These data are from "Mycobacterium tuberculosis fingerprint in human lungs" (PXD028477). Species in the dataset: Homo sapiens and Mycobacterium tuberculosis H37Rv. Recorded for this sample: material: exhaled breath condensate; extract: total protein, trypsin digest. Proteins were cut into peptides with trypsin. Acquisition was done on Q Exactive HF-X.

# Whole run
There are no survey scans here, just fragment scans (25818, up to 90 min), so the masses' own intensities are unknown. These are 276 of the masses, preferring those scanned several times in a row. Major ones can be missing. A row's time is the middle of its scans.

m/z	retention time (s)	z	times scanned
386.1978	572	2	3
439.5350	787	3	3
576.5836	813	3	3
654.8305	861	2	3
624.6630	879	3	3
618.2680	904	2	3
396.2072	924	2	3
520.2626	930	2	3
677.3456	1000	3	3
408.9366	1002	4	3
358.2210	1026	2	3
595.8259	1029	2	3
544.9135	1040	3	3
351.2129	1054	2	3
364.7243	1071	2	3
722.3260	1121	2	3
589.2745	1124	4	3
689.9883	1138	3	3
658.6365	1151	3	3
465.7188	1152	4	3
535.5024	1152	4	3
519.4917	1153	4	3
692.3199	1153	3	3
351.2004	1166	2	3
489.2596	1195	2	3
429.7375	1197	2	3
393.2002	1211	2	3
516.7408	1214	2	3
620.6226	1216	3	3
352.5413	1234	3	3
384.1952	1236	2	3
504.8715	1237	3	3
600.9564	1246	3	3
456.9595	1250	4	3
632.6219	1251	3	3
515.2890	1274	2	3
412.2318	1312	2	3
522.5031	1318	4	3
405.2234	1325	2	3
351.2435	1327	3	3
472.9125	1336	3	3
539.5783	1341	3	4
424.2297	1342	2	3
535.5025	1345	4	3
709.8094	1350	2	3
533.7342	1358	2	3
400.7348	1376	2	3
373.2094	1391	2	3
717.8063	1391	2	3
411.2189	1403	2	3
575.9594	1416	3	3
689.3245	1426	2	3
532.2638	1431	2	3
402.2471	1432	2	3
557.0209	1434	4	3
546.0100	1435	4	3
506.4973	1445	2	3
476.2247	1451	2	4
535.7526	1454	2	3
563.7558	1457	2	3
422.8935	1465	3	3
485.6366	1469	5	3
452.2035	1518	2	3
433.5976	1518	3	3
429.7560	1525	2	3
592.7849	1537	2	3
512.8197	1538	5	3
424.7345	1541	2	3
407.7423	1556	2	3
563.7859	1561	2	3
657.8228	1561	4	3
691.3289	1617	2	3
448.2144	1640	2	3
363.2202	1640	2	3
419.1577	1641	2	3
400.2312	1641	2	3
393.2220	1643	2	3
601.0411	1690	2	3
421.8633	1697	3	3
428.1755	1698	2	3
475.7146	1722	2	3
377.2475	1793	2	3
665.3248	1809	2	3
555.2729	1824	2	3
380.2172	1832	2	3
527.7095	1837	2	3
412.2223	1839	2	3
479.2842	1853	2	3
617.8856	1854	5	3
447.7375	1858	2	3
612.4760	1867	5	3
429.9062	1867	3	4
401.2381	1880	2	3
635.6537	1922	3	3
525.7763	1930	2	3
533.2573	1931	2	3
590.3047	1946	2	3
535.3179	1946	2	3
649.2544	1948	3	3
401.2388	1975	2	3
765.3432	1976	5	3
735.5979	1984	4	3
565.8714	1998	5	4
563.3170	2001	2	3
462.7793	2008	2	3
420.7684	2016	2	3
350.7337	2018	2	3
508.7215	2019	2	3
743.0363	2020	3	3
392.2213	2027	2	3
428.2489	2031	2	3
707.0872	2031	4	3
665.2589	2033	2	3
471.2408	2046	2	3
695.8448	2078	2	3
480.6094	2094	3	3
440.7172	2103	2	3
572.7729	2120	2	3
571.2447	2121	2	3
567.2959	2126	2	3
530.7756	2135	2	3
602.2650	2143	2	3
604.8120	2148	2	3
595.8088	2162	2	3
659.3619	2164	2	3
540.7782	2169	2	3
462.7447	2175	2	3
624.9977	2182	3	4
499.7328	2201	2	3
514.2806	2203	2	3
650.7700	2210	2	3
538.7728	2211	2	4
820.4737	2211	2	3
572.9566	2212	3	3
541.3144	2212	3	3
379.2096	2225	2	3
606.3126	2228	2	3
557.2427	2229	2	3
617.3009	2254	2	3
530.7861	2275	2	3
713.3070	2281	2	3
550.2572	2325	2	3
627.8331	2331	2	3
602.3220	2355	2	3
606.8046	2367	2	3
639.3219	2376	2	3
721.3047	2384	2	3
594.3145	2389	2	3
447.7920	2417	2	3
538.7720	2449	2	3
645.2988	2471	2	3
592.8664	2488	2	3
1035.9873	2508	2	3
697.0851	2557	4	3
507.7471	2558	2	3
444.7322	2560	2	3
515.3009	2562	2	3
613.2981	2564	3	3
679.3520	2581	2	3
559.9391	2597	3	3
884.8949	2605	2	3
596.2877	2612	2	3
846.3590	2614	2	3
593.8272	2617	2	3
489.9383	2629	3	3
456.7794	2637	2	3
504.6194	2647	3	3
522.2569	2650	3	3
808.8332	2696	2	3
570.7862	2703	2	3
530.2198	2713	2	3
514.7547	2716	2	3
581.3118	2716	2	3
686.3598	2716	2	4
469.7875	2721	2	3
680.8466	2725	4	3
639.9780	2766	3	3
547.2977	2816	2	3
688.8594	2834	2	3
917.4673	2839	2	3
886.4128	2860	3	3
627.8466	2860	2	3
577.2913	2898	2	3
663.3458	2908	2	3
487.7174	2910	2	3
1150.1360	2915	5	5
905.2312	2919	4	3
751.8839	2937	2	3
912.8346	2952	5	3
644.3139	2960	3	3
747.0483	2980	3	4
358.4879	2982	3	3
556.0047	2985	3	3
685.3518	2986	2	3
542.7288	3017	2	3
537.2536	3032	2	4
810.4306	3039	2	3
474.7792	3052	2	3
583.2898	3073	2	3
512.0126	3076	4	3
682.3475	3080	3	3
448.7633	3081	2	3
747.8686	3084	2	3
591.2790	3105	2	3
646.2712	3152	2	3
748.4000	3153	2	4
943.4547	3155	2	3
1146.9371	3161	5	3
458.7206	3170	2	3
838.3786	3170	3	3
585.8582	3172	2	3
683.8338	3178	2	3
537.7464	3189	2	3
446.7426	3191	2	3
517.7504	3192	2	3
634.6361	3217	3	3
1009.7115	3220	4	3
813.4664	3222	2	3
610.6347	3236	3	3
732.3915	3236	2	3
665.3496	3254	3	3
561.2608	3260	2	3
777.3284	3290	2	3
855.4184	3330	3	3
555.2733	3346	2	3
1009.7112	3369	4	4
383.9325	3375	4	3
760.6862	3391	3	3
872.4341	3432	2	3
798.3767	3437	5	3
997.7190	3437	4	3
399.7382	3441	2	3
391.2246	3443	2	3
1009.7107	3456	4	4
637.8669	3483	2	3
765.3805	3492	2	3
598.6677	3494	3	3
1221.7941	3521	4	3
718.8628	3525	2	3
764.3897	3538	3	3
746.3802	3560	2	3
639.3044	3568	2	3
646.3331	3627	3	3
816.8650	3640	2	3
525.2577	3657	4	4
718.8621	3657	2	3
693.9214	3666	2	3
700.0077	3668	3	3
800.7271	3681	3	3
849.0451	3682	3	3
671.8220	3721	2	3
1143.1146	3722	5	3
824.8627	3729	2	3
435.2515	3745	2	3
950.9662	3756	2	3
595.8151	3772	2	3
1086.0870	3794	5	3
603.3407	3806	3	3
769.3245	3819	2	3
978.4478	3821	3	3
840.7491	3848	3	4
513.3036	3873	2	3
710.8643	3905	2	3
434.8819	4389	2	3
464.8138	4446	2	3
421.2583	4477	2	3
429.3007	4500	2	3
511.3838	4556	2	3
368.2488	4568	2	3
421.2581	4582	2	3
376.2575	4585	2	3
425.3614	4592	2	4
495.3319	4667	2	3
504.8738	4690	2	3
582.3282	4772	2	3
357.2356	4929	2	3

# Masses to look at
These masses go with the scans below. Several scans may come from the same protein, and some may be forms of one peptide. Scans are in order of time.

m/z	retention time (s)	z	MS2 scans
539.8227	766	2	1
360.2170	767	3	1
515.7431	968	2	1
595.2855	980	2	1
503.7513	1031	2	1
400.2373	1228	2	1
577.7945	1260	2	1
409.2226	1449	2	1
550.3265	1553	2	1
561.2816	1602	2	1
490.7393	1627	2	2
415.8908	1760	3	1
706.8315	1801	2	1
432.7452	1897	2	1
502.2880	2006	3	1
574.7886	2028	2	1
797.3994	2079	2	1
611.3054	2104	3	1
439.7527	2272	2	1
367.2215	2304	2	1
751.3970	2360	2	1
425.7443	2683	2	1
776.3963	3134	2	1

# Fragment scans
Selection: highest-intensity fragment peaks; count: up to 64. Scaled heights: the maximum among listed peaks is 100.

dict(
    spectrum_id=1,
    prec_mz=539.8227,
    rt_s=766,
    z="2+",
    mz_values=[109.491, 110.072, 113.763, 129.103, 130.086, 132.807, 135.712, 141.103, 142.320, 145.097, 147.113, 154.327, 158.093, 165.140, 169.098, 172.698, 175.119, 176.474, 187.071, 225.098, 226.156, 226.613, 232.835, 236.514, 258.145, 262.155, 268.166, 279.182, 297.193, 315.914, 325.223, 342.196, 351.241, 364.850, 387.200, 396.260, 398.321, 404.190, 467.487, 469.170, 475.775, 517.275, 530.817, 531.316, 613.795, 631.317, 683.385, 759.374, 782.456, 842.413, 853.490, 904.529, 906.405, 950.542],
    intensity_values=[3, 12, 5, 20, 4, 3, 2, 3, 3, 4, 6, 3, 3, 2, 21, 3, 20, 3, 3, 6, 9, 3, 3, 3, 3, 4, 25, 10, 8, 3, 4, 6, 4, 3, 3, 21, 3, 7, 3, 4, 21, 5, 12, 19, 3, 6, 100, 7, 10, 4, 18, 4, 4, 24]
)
Peak assignments:
* 175.12 = y(1) +R
* 387.20 = y(3) +PD
* 683.39 = y(6) +PAK
* 342.20 = y(6)(2+)
* 782.46 = y(7) +V
* 853.49 = y(8) +A
* 950.54 = y(9) +P
* 475.78 = y(9)(2+)
* 226.16 = b(2) +KP
* 297.19 = b(3) +A
* 396.26 = b(4) +V
* 904.53 = b(9)
* 158.09 = y(1)-NH3
* 279.18 = b(3)-H2O
* 530.82 = precursor-H2O(2+)
* 531.32 = precursor-NH3(2+)
* 141.10 = PA-CO internal
* 169.10 = PA internal
* 268.17 = PAV internal
First choice: KPAVPAKPDR
Assignment confidence: very high
Alternative assignments: none
Source protein: proton-translocating NAD(P)(+) transhydrogenase (pntAb, P96833, Mycobacterium tuberculosis)

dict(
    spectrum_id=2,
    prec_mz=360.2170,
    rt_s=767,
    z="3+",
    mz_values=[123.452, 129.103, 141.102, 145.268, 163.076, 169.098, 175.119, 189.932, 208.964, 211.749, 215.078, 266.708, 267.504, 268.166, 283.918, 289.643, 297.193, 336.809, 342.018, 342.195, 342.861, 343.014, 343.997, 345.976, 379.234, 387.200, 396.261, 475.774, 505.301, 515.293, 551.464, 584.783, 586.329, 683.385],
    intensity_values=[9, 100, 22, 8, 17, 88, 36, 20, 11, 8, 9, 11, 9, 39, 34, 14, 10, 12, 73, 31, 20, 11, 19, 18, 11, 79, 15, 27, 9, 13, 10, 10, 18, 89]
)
Same neutral mass as scan 1, at another charge and at about the same time. Recurring here: scan 1's b(3), b(4), y(1), y(3), y(6), y(6)(2+) and y(9)(2+).
Peak assignments:
* 175.12 = y(1) +R
* 387.20 = y(3) +PD
* 515.29 = y(4) +K
* 586.33 = y(5) +A
* 683.39 = y(6) +P
* 342.20 = y(6)(2+)
* 475.77 = y(9)(2+) +PAV
* 297.19 = b(3) +KPA
* 396.26 = b(4) +V
* 379.23 = b(4)-NH3
* 268.17 = PAV internal
First choice: KPAVPAKPDR
Assignment confidence: very high
Alternative assignments: none
Source protein: proton-translocating NAD(P)(+) transhydrogenase (pntAb, P96833, Mycobacterium tuberculosis)

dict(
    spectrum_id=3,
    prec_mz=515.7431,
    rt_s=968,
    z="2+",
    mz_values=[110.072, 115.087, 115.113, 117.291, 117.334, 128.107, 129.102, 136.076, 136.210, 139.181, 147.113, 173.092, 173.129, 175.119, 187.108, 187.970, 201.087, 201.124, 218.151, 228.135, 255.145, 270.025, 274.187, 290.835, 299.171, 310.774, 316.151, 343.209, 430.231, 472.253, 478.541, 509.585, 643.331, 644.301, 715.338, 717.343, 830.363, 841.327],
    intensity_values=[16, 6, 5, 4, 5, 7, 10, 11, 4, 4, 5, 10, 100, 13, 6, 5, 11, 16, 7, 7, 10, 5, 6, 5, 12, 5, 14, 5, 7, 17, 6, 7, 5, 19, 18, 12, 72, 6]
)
Peak assignments:
* 175.12 = y(1) +R
* 343.21 = y(3) +AP
* 472.25 = y(4) +E
* 644.30 = y(6) +GD
* 715.34 = y(7) +A
* 830.36 = y(8) +D
* 201.12 = b(2) +SI
* 316.15 = b(3) +D
* 255.15 = y(2)-NH3
* 173.13 = a(2)
* 173.09 = EA-CO internal
* 201.09 = EA internal
First choice: SIDAGDEAPR
Assignment confidence: very high
Alternative assignments: none
Source protein: Sensor-type histidine kinase PrrB (prrB, P9WGK7, Mycobacterium tuberculosis)

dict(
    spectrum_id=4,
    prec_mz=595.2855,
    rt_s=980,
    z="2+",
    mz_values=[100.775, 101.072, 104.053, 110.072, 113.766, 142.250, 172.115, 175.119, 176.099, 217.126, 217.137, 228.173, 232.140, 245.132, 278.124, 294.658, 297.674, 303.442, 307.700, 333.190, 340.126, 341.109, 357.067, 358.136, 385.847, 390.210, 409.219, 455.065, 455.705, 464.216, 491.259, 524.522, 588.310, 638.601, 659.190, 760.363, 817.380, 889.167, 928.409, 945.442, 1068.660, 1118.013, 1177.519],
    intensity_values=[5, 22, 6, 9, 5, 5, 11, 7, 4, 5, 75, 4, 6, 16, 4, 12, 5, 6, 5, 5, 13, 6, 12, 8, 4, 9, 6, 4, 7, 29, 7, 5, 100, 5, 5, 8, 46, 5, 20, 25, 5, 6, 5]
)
Peak assignments:
* 175.12 = y(1) +R
* 232.14 = y(2) +G
* 333.19 = y(3) +T
* 390.21 = y(4) +G
* 491.26 = y(5) +T
* 588.31 = y(6) +P
* 294.66 = y(6)(2+)
* 760.36 = y(8) +GD
* 817.38 = y(9) +G
* 945.44 = y(10) +Q
* 245.13 = b(2) +MI
* 928.41 = y(10)-NH3
* 464.22 = y(10)-H2O(2+)
* 217.14 = a(2)
* 358.14 = QGGD internal
* 101.07 = imm Q
* 104.05 = imm M
First choice: MIQGGDPTGTGR
Assignment confidence: very high
Alternative assignments: none
Source protein: Peptidyl-prolyl cis-trans isomerase A (ppiA, P9WHW3, Mycobacterium tuberculosis) (or a close relative)

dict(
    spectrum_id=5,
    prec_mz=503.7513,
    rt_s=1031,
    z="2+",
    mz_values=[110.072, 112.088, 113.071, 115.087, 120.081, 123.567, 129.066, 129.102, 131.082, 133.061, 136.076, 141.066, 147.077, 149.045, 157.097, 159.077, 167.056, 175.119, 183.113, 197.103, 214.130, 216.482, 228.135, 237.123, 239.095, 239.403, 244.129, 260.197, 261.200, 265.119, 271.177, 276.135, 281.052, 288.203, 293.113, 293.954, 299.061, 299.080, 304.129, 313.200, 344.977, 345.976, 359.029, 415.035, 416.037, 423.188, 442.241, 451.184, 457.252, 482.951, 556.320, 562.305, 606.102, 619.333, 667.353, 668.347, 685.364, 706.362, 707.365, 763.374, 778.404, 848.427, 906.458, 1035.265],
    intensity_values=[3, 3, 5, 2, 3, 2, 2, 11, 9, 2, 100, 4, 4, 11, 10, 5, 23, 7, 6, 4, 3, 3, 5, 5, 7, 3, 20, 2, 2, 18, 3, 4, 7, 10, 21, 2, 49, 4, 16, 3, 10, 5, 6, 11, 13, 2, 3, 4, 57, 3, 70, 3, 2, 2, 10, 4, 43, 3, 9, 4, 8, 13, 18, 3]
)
Peak assignments:
* 147.08 = y(1) +Q
* 244.13 = y(2) +P
* 457.25 = y(4) +GR
* 556.32 = y(5) +V
* 685.36 = y(6) +E
* 848.43 = y(7) +Y
* 159.08 = b(2) +GT
* 451.18 = b(4) +YE
* 763.37 = b(7) +VGR
* 129.07 = y(1)-H2O
* 667.35 = y(6)-H2O
* 141.07 = b(2)-H2O
* 304.13 = b(3)-H2O
* 131.08 = a(2)
* 423.19 = a(4)
* 129.10 = VG-CO internal
* 157.10 = VG internal
* 214.13 = GR internal
* 237.12 = TY-CO internal
* 265.12 = TY internal
* 293.11 = YE internal
* 313.20 = VGR internal
* 442.24 = EVGR internal
* 112.09 = imm R-NH3
* 136.08 = imm Y
First choice: GTYEVGRPQ
Assignment confidence: very high
Alternative assignments: none
Source protein: Uncharacterized protein Rv2091c (Rv2091c, P9WLJ5, Mycobacterium tuberculosis)

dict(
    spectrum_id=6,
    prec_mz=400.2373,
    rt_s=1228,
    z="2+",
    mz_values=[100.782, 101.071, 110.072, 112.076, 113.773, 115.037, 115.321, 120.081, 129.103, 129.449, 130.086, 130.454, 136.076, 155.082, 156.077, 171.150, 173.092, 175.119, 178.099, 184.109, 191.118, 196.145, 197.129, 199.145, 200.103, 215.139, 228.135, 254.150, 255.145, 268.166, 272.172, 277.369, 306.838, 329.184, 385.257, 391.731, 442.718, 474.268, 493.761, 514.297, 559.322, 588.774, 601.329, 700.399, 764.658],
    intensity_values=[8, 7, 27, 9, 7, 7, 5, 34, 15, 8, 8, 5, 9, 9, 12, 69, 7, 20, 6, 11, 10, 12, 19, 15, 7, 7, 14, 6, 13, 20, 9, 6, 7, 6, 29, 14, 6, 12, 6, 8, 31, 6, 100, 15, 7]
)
Peak assignments:
* 175.12 = y(1) +R
* 272.17 = y(2) +P
* 385.26 = y(3) +L
* 514.30 = y(4) +E
* 601.33 = y(5) +S
* 700.40 = y(6) +V
* 199.15 = b(2) +VV
* 255.15 = y(2)-NH3
* 268.17 = b(3)-H2O
* 171.15 = a(2)
* 391.73 = precursor-NH3(2+)
First choice: VVSELPR
Assignment confidence: very high
Alternative assignments: none
Source protein: Putative lipoprotein LprE (lprE, P9WK49, Mycobacterium tuberculosis)

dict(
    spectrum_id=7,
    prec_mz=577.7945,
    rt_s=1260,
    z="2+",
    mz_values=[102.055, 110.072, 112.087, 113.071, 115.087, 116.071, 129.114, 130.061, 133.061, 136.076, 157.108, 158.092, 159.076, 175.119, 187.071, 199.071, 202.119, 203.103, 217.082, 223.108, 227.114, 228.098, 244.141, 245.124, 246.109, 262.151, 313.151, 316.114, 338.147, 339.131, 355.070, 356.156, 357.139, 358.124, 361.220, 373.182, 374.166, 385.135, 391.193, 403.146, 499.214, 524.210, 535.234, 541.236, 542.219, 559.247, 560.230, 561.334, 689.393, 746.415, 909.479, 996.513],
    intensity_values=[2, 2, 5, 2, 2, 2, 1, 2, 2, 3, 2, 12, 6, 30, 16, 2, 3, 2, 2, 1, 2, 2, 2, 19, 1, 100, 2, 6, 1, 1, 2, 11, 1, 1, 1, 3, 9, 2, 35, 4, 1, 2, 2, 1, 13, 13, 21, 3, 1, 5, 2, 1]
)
Peak assignments:
* 175.12 = y(1) +R
* 262.15 = y(2) +S
* 361.22 = y(3) +V
* 561.33 = y(5) +SI
* 689.39 = y(6) +Q
* 746.42 = y(7) +G
* 909.48 = y(8) +Y
* 996.51 = y(9) +S
* 159.08 = b(2) +TG
* 246.11 = b(3) +S
* 157.11 = y(1)-H2O
* 158.09 = y(1)-NH3
* 244.14 = y(2)-H2O
* 245.12 = y(2)-NH3
* 228.10 = b(3)-H2O
* 112.09 = imm R-NH3
* 129.11 = imm R
* 136.08 = imm Y
First choice: TGSYGQSIVSR
Assignment confidence: very high
Alternative assignments: none
Source protein: Probable aldehyde dehydrogenase (Rv0223c, I6X8S7, Mycobacterium tuberculosis)

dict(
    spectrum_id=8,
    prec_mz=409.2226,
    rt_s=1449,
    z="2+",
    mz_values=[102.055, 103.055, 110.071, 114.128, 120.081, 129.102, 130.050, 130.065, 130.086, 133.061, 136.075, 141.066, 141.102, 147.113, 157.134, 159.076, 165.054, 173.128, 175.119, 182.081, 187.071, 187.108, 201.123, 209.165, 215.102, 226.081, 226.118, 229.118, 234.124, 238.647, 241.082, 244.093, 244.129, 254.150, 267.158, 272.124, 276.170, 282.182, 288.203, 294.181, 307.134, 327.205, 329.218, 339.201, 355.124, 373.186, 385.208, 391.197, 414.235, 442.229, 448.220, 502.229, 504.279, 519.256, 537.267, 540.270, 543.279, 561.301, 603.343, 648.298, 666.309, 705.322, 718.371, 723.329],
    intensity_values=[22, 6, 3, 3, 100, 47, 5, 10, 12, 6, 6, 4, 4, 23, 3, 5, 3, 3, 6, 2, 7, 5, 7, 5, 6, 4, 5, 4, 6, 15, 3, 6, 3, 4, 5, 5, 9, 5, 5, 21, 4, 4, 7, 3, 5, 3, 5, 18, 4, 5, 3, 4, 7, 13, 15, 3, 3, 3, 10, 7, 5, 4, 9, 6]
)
Peak assignments:
* 175.12 = y(1) +R
* 276.17 = y(2) +T
* 391.20 = y(3) +D
* 504.28 = y(4) +I
* 603.34 = y(5) +V
* 718.37 = y(6) +D
* 215.10 = b(2) +VD
* 373.19 = y(3)-H2O
* 244.13 = y(4)-NH3(2+)
* 187.11 = a(2)
First choice: VDVIDTR
Assignment confidence: high
Alternative assignments: none
Source protein: Seven-bladed beta-propeller protein Rv1057 (Rv1057, O53405, Mycobacterium tuberculosis)
Apparently also in the isolation window: FKDLGEENFK/3 at m/z 409.54, with y(1) 147.11, y(2) 294.18, y(4) 537.27, b(5) 561.30, y(5) 666.31, y(6) 723.33

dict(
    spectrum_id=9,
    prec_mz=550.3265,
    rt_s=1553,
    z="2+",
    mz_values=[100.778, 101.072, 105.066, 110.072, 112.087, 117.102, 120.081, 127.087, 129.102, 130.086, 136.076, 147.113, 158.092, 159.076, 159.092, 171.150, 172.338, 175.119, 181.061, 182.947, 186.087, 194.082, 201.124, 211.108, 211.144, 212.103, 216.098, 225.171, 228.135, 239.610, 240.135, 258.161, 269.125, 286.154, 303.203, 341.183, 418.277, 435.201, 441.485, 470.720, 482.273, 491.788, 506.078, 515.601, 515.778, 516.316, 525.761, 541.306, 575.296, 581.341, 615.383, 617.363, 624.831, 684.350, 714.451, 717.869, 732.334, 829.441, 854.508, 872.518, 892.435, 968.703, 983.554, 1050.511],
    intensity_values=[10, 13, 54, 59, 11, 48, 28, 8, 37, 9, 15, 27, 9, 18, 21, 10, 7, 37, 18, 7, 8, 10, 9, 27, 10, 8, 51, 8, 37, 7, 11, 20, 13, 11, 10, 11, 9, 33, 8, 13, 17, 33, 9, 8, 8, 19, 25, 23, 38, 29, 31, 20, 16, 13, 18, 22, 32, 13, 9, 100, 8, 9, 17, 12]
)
Peak assignments:
* 147.11 = y(1) +K
* 303.20 = y(3) +GV
* 516.32 = y(5) +NV
* 615.38 = y(6) +V
* 714.45 = y(7) +V
* 872.52 = y(9) +GT
* 228.14 = b(2) +VQ
* 129.10 = y(1)-H2O
* 130.09 = y(1)-NH3
* 854.51 = y(9)-H2O
* 983.55 = y(10)-NH3
* 491.79 = y(10)-H2O(2+)
* 211.11 = b(2)-NH3
* 101.07 = imm Q
First choice: VQGTVVNVGVK
Assignment confidence: very high
Alternative assignments: none
Source protein: Carboxylic ester hydrolase LipN (lipN, P95125, Mycobacterium tuberculosis)

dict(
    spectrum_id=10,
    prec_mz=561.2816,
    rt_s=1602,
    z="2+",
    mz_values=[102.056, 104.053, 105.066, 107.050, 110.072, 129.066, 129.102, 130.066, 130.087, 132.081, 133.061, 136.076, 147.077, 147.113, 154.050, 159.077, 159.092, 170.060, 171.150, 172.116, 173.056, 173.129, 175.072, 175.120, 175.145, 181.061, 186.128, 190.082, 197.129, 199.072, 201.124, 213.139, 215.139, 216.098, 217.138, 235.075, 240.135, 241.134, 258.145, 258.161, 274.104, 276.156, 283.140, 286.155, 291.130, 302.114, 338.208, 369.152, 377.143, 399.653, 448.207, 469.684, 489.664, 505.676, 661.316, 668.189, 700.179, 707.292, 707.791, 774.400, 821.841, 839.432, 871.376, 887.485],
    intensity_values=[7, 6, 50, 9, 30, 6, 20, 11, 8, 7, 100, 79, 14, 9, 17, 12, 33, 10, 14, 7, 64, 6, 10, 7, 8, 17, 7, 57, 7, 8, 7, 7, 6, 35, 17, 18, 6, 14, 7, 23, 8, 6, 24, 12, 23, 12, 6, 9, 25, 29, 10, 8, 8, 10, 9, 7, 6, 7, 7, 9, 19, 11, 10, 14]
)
Peak assignments:
* 147.11 = y(1) +K
* 276.16 = y(2) +E
* 448.21 = y(4) +GD
* 661.32 = y(6) +NV
* 774.40 = y(7) +I
* 887.49 = y(8) +L
* 235.08 = b(2) +SM[Oxidation]
* 129.10 = y(1)-H2O
* 130.09 = y(1)-NH3
* 258.15 = y(2)-H2O
* 102.06 = imm E
* 104.05 = imm M
First choice: SM[Oxidation]LINVGDEK
Assignment confidence: high
Alternative assignments: none
Source protein: Probable O-methyltransferase Rv1703c (Rv1703c, L0TAD5, Mycobacterium tuberculosis)

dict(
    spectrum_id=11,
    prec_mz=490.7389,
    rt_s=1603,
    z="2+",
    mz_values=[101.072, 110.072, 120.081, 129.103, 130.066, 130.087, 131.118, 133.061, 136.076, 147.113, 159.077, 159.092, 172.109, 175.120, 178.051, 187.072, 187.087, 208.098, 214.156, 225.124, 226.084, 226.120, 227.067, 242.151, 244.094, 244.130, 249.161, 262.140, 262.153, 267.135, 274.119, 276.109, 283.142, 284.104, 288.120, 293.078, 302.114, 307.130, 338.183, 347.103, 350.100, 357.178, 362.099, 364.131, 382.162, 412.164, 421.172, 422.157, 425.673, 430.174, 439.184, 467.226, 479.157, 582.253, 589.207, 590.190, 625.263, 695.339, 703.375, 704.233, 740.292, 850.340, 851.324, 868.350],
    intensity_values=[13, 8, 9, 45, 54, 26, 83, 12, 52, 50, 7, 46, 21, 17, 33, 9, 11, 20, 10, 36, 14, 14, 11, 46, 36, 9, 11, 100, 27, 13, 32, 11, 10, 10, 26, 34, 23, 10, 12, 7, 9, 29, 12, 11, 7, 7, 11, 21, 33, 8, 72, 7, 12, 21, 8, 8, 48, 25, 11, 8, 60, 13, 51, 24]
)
Peak assignments:
* 175.12 = y(1) +R
* 338.18 = y(2) +Y
* 467.23 = y(3) +E
* 582.25 = y(4) +D
* 695.34 = y(5) +I
* 187.07 = b(2) +AD
* 159.08 = a(2)
* 136.08 = imm Y
First choice: ADVIDEYR
Assignment confidence: high
Alternative assignments: none
Source protein: Leucine--tRNA ligase (leuS, P9WFV1, Mycobacterium tuberculosis)

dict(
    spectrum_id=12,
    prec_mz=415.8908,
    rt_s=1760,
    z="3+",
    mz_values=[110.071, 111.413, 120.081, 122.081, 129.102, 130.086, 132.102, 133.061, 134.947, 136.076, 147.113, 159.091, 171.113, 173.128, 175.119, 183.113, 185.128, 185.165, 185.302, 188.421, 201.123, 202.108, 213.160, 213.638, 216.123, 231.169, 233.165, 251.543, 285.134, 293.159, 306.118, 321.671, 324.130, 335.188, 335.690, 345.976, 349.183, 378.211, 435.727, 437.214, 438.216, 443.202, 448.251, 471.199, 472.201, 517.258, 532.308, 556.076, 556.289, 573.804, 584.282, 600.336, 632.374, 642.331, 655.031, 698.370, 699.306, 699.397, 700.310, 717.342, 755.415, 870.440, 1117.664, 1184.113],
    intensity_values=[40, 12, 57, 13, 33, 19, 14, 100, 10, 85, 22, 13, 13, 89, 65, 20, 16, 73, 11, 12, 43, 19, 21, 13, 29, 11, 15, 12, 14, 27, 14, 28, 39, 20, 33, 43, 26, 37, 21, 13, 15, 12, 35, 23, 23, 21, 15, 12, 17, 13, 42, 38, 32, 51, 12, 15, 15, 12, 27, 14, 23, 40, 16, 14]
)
Peak assignments:
* 175.12 = y(1) +R
* 349.18 = y(3) +SS
* 448.25 = y(4) +V
* 293.16 = y(5)(2+) +H
* 642.33 = y(6) +G
* 321.67 = y(6)(2+)
* 755.42 = y(7) +L
* 378.21 = y(7)(2+)
* 870.44 = y(8) +D
* 435.73 = y(8)(2+)
* 517.26 = y(9)(2+) +Y
* 573.80 = y(10)(2+) +L
* 213.16 = b(2) +VL
* 185.17 = a(2)
* 110.07 = imm H
* 136.08 = imm Y
First choice: VLYDLGHVSSR
Assignment confidence: very high
Alternative assignments: none
Source protein: Leucine--tRNA ligase (leuS, P9WFV1, Mycobacterium tuberculosis)

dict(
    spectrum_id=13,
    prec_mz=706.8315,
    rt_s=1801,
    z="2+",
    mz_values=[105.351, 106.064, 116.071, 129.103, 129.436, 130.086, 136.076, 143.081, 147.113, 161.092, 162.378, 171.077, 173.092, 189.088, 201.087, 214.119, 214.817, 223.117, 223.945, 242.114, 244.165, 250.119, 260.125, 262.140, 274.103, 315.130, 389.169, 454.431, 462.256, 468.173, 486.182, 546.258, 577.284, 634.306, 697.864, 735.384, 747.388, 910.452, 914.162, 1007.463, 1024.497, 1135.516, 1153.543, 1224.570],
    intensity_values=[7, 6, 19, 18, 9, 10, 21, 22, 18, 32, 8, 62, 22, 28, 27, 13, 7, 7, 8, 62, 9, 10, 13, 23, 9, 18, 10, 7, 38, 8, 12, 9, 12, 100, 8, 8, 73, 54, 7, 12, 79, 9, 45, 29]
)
Peak assignments:
* 147.11 = y(1) +K
* 262.14 = y(2) +D
* 462.26 = y(4) +TV
* 577.28 = y(5) +D
* 634.31 = y(6) +G
* 747.39 = y(7) +L
* 910.45 = y(8) +Y
* 1024.50 = y(9) +N
* 1153.54 = y(10) +E
* 1224.57 = y(11) +A
* 189.09 = b(2) +ST
* 260.13 = b(3) +A
* 389.17 = b(4) +E
* 129.10 = y(1)-H2O
* 130.09 = y(1)-NH3
* 1007.46 = y(9)-NH3
* 171.08 = b(2)-H2O
* 242.11 = b(3)-H2O
* 486.18 = b(5)-NH3
* 161.09 = a(2)
* 173.09 = TA internal
* 201.09 = AE internal
* 274.10 = GDT internal
* 315.13 = AEN internal
* 136.08 = imm Y
First choice: STAENYLGDTVDK
Assignment confidence: very high
Alternative assignments: none
Source protein: Hsp70 family protein (J8J21_20575, A0ABD4Q790, Mycobacterium tuberculosis)

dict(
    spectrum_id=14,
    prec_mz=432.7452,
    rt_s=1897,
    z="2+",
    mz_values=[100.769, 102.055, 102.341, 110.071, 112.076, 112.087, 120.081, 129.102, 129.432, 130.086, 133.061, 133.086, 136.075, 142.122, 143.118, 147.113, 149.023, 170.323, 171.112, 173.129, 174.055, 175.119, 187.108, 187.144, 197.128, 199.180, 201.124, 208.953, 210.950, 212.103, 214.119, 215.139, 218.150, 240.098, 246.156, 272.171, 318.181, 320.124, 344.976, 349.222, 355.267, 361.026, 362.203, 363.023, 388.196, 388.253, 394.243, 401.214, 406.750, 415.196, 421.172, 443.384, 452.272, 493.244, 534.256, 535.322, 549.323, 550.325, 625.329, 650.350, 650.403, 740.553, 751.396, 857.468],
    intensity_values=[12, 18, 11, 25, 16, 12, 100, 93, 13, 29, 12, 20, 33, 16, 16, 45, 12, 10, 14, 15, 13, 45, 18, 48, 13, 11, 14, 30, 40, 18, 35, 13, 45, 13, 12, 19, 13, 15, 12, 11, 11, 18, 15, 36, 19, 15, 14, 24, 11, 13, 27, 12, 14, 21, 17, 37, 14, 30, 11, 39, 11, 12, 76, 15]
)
Peak assignments:
* 147.11 = y(1) +K
* 218.15 = y(2) +A
* 388.25 = y(4) +GI
* 535.32 = y(5) +F
* 650.35 = y(6) +D
* 751.40 = y(7) +T
* 215.14 = b(2) +IT
* 534.26 = b(5) +DFG
* 129.10 = y(1)-H2O
* 130.09 = y(1)-NH3
* 201.12 = y(2)-NH3
* 197.13 = b(2)-H2O
* 187.14 = a(2)
* 318.18 = FGI internal
* 320.12 = DFG internal
* 421.17 = TDFG internal
* 120.08 = imm F
First choice: ITDFGIAK
Assignment confidence: low
Alternative assignments: ITDFGLAK, low
Leucine and isoleucine cannot be told apart here.
Source protein: Epidermal growth factor receptor (EGFR, P00533, Homo sapiens) (or a close relative)

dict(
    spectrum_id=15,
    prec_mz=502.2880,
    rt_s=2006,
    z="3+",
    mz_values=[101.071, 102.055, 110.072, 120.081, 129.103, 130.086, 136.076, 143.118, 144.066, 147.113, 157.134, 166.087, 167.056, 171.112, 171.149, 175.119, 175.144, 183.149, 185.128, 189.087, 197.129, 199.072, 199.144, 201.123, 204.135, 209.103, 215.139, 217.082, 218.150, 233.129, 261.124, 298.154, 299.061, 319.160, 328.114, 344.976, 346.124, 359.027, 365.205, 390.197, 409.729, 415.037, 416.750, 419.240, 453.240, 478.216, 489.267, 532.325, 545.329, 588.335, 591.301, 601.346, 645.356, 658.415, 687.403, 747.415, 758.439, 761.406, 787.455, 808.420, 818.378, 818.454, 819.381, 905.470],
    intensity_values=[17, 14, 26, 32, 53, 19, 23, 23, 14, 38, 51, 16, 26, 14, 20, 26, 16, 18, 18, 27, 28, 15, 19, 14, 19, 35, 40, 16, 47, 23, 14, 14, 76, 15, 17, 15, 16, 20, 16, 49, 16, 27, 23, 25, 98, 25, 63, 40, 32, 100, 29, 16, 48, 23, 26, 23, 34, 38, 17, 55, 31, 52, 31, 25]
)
Peak assignments:
* 147.11 = y(1) +K
* 218.15 = y(2) +A
* 390.20 = y(4) +GD
* 489.27 = y(5) +V
* 588.34 = y(6) +V
* 687.40 = y(7) +V
* 758.44 = y(8) +A
* 209.10 = b(2) +AH
* 419.24 = b(4) +PL
* 532.33 = b(5) +I
* 747.42 = b(7) +SQ
* 818.45 = b(8) +A
* 409.73 = b(8)(2+)
* 129.10 = y(1)-H2O
* 130.09 = y(1)-NH3
* 201.12 = y(2)-NH3
* 601.35 = b(6)-H2O
* 365.21 = b(7)-H2O(2+)
* 101.07 = imm Q
* 110.07 = imm H
First choice: AHPLISQAVVVGDAK
Assignment confidence: very high
Alternative assignments: none
Source protein: Long-chain-fatty-acid--CoA ligase FadD15 (fadD15, O53521, Mycobacterium tuberculosis)

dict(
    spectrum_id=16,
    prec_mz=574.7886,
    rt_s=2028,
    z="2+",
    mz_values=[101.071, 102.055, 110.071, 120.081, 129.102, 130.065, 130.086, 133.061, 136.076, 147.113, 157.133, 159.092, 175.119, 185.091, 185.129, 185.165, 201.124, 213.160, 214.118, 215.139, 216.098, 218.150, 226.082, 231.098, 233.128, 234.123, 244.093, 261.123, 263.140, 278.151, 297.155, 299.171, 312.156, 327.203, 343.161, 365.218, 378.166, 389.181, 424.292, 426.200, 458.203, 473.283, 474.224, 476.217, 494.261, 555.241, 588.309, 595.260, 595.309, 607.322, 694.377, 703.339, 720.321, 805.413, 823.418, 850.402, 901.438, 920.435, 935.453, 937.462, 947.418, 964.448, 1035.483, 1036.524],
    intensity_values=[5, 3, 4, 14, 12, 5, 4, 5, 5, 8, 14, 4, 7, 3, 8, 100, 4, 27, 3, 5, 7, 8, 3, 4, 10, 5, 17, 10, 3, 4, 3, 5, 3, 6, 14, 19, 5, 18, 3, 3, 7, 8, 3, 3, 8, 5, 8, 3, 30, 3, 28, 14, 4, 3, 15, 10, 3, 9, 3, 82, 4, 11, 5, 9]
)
Peak assignments:
* 175.12 = y(1) +R
* 473.28 = y(4) +ANL
* 588.31 = y(5) +D
* 703.34 = y(6) +D
* 850.40 = y(7) +F
* 964.45 = y(8) +N
* 1035.48 = y(9) +A
* 185.13 = b(2) +LA
* 299.17 = b(3) +N
* 947.42 = y(8)-NH3
* 157.13 = a(2)
* 120.08 = imm F
First choice: LANFDDANLR
Assignment confidence: very high
Alternative assignments: none
Source protein: Probable cell division protein WhiA (whiA, P9WF45, Mycobacterium tuberculosis)

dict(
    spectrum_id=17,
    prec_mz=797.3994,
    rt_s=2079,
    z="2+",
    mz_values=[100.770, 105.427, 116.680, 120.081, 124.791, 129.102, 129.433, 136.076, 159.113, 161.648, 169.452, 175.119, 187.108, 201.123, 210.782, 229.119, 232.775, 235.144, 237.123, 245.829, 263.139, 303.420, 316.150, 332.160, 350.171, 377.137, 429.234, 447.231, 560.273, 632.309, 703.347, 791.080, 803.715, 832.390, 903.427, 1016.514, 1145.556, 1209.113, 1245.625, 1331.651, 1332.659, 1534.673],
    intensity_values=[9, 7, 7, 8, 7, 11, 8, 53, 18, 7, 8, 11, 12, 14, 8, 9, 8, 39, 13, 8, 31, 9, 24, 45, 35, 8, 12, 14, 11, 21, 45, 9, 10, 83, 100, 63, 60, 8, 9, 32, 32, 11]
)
Peak assignments:
* 175.12 = y(1) +R
* 447.23 = y(4) +SNA
* 632.31 = y(6) +NA
* 703.35 = y(7) +A
* 832.39 = y(8) +E
* 903.43 = y(9) +A
* 1016.51 = y(10) +L
* 1145.56 = y(11) +E
* 1331.65 = y(13) +SV
* 263.14 = b(2) +VY
* 350.17 = b(3) +S
* 332.16 = b(3)-H2O
* 560.27 = b(5)-H2O
* 235.14 = a(2)
* 159.11 = SV-CO internal
* 187.11 = SV internal
* 201.12 = VE-CO internal
* 229.12 = VE internal
* 316.15 = SVE internal
* 429.23 = SVEL internal
* 136.08 = imm Y
* 1332.66 = y(13) iso1
First choice: VYSVELAEANASNAR
Assignment confidence: very high
Alternative assignments: none
Source protein: Probable O-methyltransferase Rv1703c (Rv1703c, L0TAD5, Mycobacterium tuberculosis)

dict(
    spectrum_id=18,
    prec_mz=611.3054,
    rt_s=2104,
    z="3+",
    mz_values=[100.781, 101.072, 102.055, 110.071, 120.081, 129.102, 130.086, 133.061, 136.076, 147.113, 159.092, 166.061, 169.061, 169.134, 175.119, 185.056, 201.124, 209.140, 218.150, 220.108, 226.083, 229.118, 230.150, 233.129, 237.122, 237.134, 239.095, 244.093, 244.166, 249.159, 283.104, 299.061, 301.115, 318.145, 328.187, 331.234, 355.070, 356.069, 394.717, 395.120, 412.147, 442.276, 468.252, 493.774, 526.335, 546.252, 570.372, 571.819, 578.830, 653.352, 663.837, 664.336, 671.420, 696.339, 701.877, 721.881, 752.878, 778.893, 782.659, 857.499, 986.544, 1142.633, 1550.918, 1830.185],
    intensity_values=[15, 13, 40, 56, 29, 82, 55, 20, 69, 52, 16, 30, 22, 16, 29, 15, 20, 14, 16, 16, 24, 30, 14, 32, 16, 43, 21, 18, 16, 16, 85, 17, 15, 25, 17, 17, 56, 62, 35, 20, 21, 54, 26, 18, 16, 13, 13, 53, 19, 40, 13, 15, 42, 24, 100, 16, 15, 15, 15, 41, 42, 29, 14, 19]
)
Peak assignments:
* 175.12 = y(1) +R
* 442.28 = y(4) +PVA
* 570.37 = y(5) +K
* 671.42 = y(6) +T
* 857.50 = y(7) +W
* 986.54 = y(8) +E
* 493.77 = y(8)(2+)
* 1142.63 = y(10) +GV
* 571.82 = y(10)(2+)
* 653.35 = y(11)(2+) +Y
* 701.88 = y(12)(2+) +P
* 301.12 = b(3) +EGN
* 169.06 = b(2)-H2O
* 283.10 = b(3)-H2O
* 412.15 = b(4)-H2O
* 102.06 = a(1)
* 318.15 = PYG internal
* 546.25 = PYGVE internal
* 136.08 = imm Y
* 159.09 = imm W
First choice: EGNEPYGVEWTKPVAR
Assignment confidence: very high
Alternative assignments: none
Source protein: Phthiodiolone/phenolphthiodiolone dimycocerosates ketoreductase (Rv2951c, P9WIB7, Mycobacterium tuberculosis) (or a close relative)

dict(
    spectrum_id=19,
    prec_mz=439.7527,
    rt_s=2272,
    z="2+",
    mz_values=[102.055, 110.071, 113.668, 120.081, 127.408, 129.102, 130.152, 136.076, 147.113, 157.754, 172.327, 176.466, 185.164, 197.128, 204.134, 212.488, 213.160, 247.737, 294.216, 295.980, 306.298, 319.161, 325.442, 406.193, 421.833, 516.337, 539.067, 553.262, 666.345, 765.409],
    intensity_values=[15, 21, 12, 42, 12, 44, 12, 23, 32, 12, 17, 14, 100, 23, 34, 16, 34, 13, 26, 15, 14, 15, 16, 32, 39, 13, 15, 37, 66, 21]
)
Peak assignments:
* 147.11 = y(1) +K
* 204.13 = y(2) +G
* 319.16 = y(3) +D
* 406.19 = y(4) +S
* 553.26 = y(5) +F
* 666.35 = y(6) +L
* 765.41 = y(7) +V
* 213.16 = b(2) +IV
* 129.10 = y(1)-H2O
* 185.16 = a(2)
* 120.08 = imm F
First choice: IVLFSDGK
Assignment confidence: very high
Alternative assignments: none
Source protein: UPF0353 protein Rv1481 (Rv1481, P9WFJ7, Mycobacterium tuberculosis)

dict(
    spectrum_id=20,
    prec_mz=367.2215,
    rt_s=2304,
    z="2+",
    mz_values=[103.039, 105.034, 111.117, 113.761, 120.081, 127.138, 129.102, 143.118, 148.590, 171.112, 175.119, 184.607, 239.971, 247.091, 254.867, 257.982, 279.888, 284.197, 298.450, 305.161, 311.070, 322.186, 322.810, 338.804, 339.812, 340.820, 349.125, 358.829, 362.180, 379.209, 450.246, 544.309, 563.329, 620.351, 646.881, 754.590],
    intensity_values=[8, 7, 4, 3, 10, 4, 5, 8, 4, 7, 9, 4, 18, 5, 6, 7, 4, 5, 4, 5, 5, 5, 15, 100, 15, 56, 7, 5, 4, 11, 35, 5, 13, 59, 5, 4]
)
Peak assignments:
* 175.12 = y(1) +R
* 322.19 = y(2) +F
* 379.21 = y(3) +G
* 450.25 = y(4) +A
* 563.33 = y(5) +L
* 620.35 = y(6) +G
* 171.11 = b(2) +LG
* 284.20 = b(3) +L
* 305.16 = y(2)-NH3
* 362.18 = y(3)-NH3
* 143.12 = a(2)
* 120.08 = imm F
First choice: LGLAGFR
Assignment confidence: very high
Alternative assignments: none
Source protein: Class I SAM-dependent methyltransferase (Rv2990c, I6YEW1, Mycobacterium tuberculosis)

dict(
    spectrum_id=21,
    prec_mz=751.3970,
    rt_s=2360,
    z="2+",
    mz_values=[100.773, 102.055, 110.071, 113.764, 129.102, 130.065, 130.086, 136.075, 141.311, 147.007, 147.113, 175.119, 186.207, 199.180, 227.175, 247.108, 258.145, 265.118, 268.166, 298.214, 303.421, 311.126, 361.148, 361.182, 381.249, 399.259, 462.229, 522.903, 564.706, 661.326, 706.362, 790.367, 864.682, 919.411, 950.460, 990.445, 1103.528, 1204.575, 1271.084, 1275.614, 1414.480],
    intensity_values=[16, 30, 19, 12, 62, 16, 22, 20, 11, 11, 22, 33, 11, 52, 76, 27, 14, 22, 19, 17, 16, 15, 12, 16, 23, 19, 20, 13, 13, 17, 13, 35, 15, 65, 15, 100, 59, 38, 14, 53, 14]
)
Peak assignments:
* 175.12 = y(1) +R
* 361.18 = y(3) +AD
* 462.23 = y(4) +T
* 661.33 = y(6) +QA
* 790.37 = y(7) +E
* 919.41 = y(8) +E
* 990.45 = y(9) +A
* 1103.53 = y(10) +L
* 1204.58 = y(11) +T
* 1275.61 = y(12) +A
* 227.18 = b(2) +LL
* 298.21 = b(3) +A
* 399.26 = b(4) +T
* 381.25 = b(4)-H2O
* 199.18 = a(2)
* 102.06 = imm E
First choice: LLATLAEEQATADR
Assignment confidence: very high
Alternative assignments: none
Source protein: UPF0603 protein Rv2345 (Rv2345, P9WFJ5, Mycobacterium tuberculosis)

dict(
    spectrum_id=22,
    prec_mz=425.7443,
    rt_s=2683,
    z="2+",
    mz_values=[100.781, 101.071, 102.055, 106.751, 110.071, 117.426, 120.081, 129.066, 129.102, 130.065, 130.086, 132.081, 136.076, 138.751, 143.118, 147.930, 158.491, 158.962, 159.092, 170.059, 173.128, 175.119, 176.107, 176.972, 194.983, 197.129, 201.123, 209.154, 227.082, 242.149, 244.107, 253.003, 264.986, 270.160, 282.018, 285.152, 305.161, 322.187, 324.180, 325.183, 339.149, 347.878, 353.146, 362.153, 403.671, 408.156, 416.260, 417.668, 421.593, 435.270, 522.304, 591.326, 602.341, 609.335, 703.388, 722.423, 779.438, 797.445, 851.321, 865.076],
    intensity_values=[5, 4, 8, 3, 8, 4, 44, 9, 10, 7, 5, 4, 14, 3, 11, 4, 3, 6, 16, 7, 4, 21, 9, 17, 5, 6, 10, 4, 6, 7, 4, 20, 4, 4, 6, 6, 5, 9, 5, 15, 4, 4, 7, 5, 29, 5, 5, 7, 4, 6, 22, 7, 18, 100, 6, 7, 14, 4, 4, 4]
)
Peak assignments:
* 175.12 = y(1) +R
* 322.19 = y(2) +F
* 435.27 = y(3) +L
* 522.30 = y(4) +S
* 609.34 = y(5) +S
* 722.42 = y(6) +I
* 779.44 = y(7) +G
* 129.07 = b(2) +AG
* 242.15 = b(3) +I
* 305.16 = y(2)-NH3
* 591.33 = y(5)-H2O
* 101.07 = a(2)
* 173.13 = IS-CO internal
* 201.12 = IS internal
* 120.08 = imm F
First choice: AGISSLFR
Assignment confidence: very high
Alternative assignments: none
Source protein: Class I SAM-dependent methyltransferase (Rv2990c, I6YEW1, Mycobacterium tuberculosis)

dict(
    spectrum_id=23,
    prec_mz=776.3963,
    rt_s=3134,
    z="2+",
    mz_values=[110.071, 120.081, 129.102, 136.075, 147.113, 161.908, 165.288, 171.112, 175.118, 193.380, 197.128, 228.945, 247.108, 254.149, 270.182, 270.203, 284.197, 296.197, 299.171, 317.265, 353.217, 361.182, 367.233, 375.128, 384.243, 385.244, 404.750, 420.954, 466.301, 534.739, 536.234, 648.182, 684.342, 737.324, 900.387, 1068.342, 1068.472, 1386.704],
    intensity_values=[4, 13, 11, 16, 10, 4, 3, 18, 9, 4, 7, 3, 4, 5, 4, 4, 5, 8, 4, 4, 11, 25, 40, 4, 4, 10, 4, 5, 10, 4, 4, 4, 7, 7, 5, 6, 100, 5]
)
Peak assignments:
* 175.12 = y(1) +R
* 361.18 = y(3) +GE
* 737.32 = y(6) +FND
* 900.39 = y(7) +Y
* 1068.47 = y(9) +PA
* 534.74 = y(9)(2+)
* 171.11 = b(2) +AV
* 284.20 = b(3) +I
* 385.24 = b(4) +T
* 367.23 = b(4)-H2O
* 466.30 = b(5)-H2O
* 197.13 = VP internal
* 120.08 = imm F
* 136.08 = imm Y
First choice: AVITVPAYFNDGER
Assignment confidence: very high
Alternative assignments: none
Source protein: Hsp70 family protein (J8J21_20575, A0ABD4Q790, Mycobacterium tuberculosis)

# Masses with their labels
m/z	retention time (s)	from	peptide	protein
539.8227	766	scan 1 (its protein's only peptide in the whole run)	KPAVPAKPDR	pntAb (rests on one peptide)
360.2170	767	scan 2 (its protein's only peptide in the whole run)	KPAVPAKPDR	pntAb (rests on one peptide)
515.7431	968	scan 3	SIDAGDEAPR	prrB
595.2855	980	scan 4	MIQGGDPTGTGR	ppiA (or a close relative)
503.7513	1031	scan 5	GTYEVGRPQ	Rv2091c
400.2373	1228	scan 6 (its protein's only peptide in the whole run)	VVSELPR	lprE (rests on one peptide)
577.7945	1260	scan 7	TGSYGQSIVSR	Probable aldehyde dehydrogenase (I6X8S7)
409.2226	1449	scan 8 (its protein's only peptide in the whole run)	VDVIDTR	Rv1057 (rests on one peptide)
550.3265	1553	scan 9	VQGTVVNVGVK	lipN
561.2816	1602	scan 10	SM[Oxidation]LINVGDEK	Rv1703c
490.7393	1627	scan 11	ADVIDEYR	leuS
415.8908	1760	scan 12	VLYDLGHVSSR	leuS
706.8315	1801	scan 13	STAENYLGDTVDK	Hsp70 family protein (A0ABD4Q790)
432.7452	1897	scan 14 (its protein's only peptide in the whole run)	ITDFGIAK (I or L uncertain)	EGFR (or a close relative) (rests on one peptide)
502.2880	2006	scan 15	AHPLISQAVVVGDAK	fadD15
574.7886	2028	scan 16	LANFDDANLR	whiA
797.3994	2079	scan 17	VYSVELAEANASNAR	Rv1703c
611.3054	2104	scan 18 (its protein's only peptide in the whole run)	EGNEPYGVEWTKPVAR	Rv2951c (or a close relative) (rests on one peptide)
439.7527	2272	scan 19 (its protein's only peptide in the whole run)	IVLFSDGK	Rv1481 (rests on one peptide)
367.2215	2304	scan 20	LGLAGFR	Class I SAM-dependent methyltransferase (I6YEW1)
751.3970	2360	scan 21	LLATLAEEQATADR	Rv2345
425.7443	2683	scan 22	AGISSLFR	Class I SAM-dependent methyltransferase (I6YEW1)
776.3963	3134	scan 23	AVITVPAYFNDGER	Hsp70 family protein (A0ABD4Q790)

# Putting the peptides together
- Scans 10 and 17: 2 peptides of Probable O-methyltransferase Rv1703c (Rv1703c, L0TAD5, Mycobacterium tuberculosis). These scans cover residues 50-59 and 98-112 of its 233 residues.
- Scans 11 and 12: 2 peptides of Leucine--tRNA ligase (leuS, P9WFV1, Mycobacterium tuberculosis). These scans cover residues 224-231 and 675-685 of its 969 residues.
- Scans 13 and 23: 2 peptides of Hsp70 family protein (J8J21_20575, A0ABD4Q790, Mycobacterium tuberculosis). These scans cover residues 77-103 of its 116 residues.
- Scans 20 and 22: 2 peptides of Class I SAM-dependent methyltransferase (Rv2990c, I6YEW1, Mycobacterium tuberculosis). These scans cover residues 33-40 and 207-213 of its 286 residues.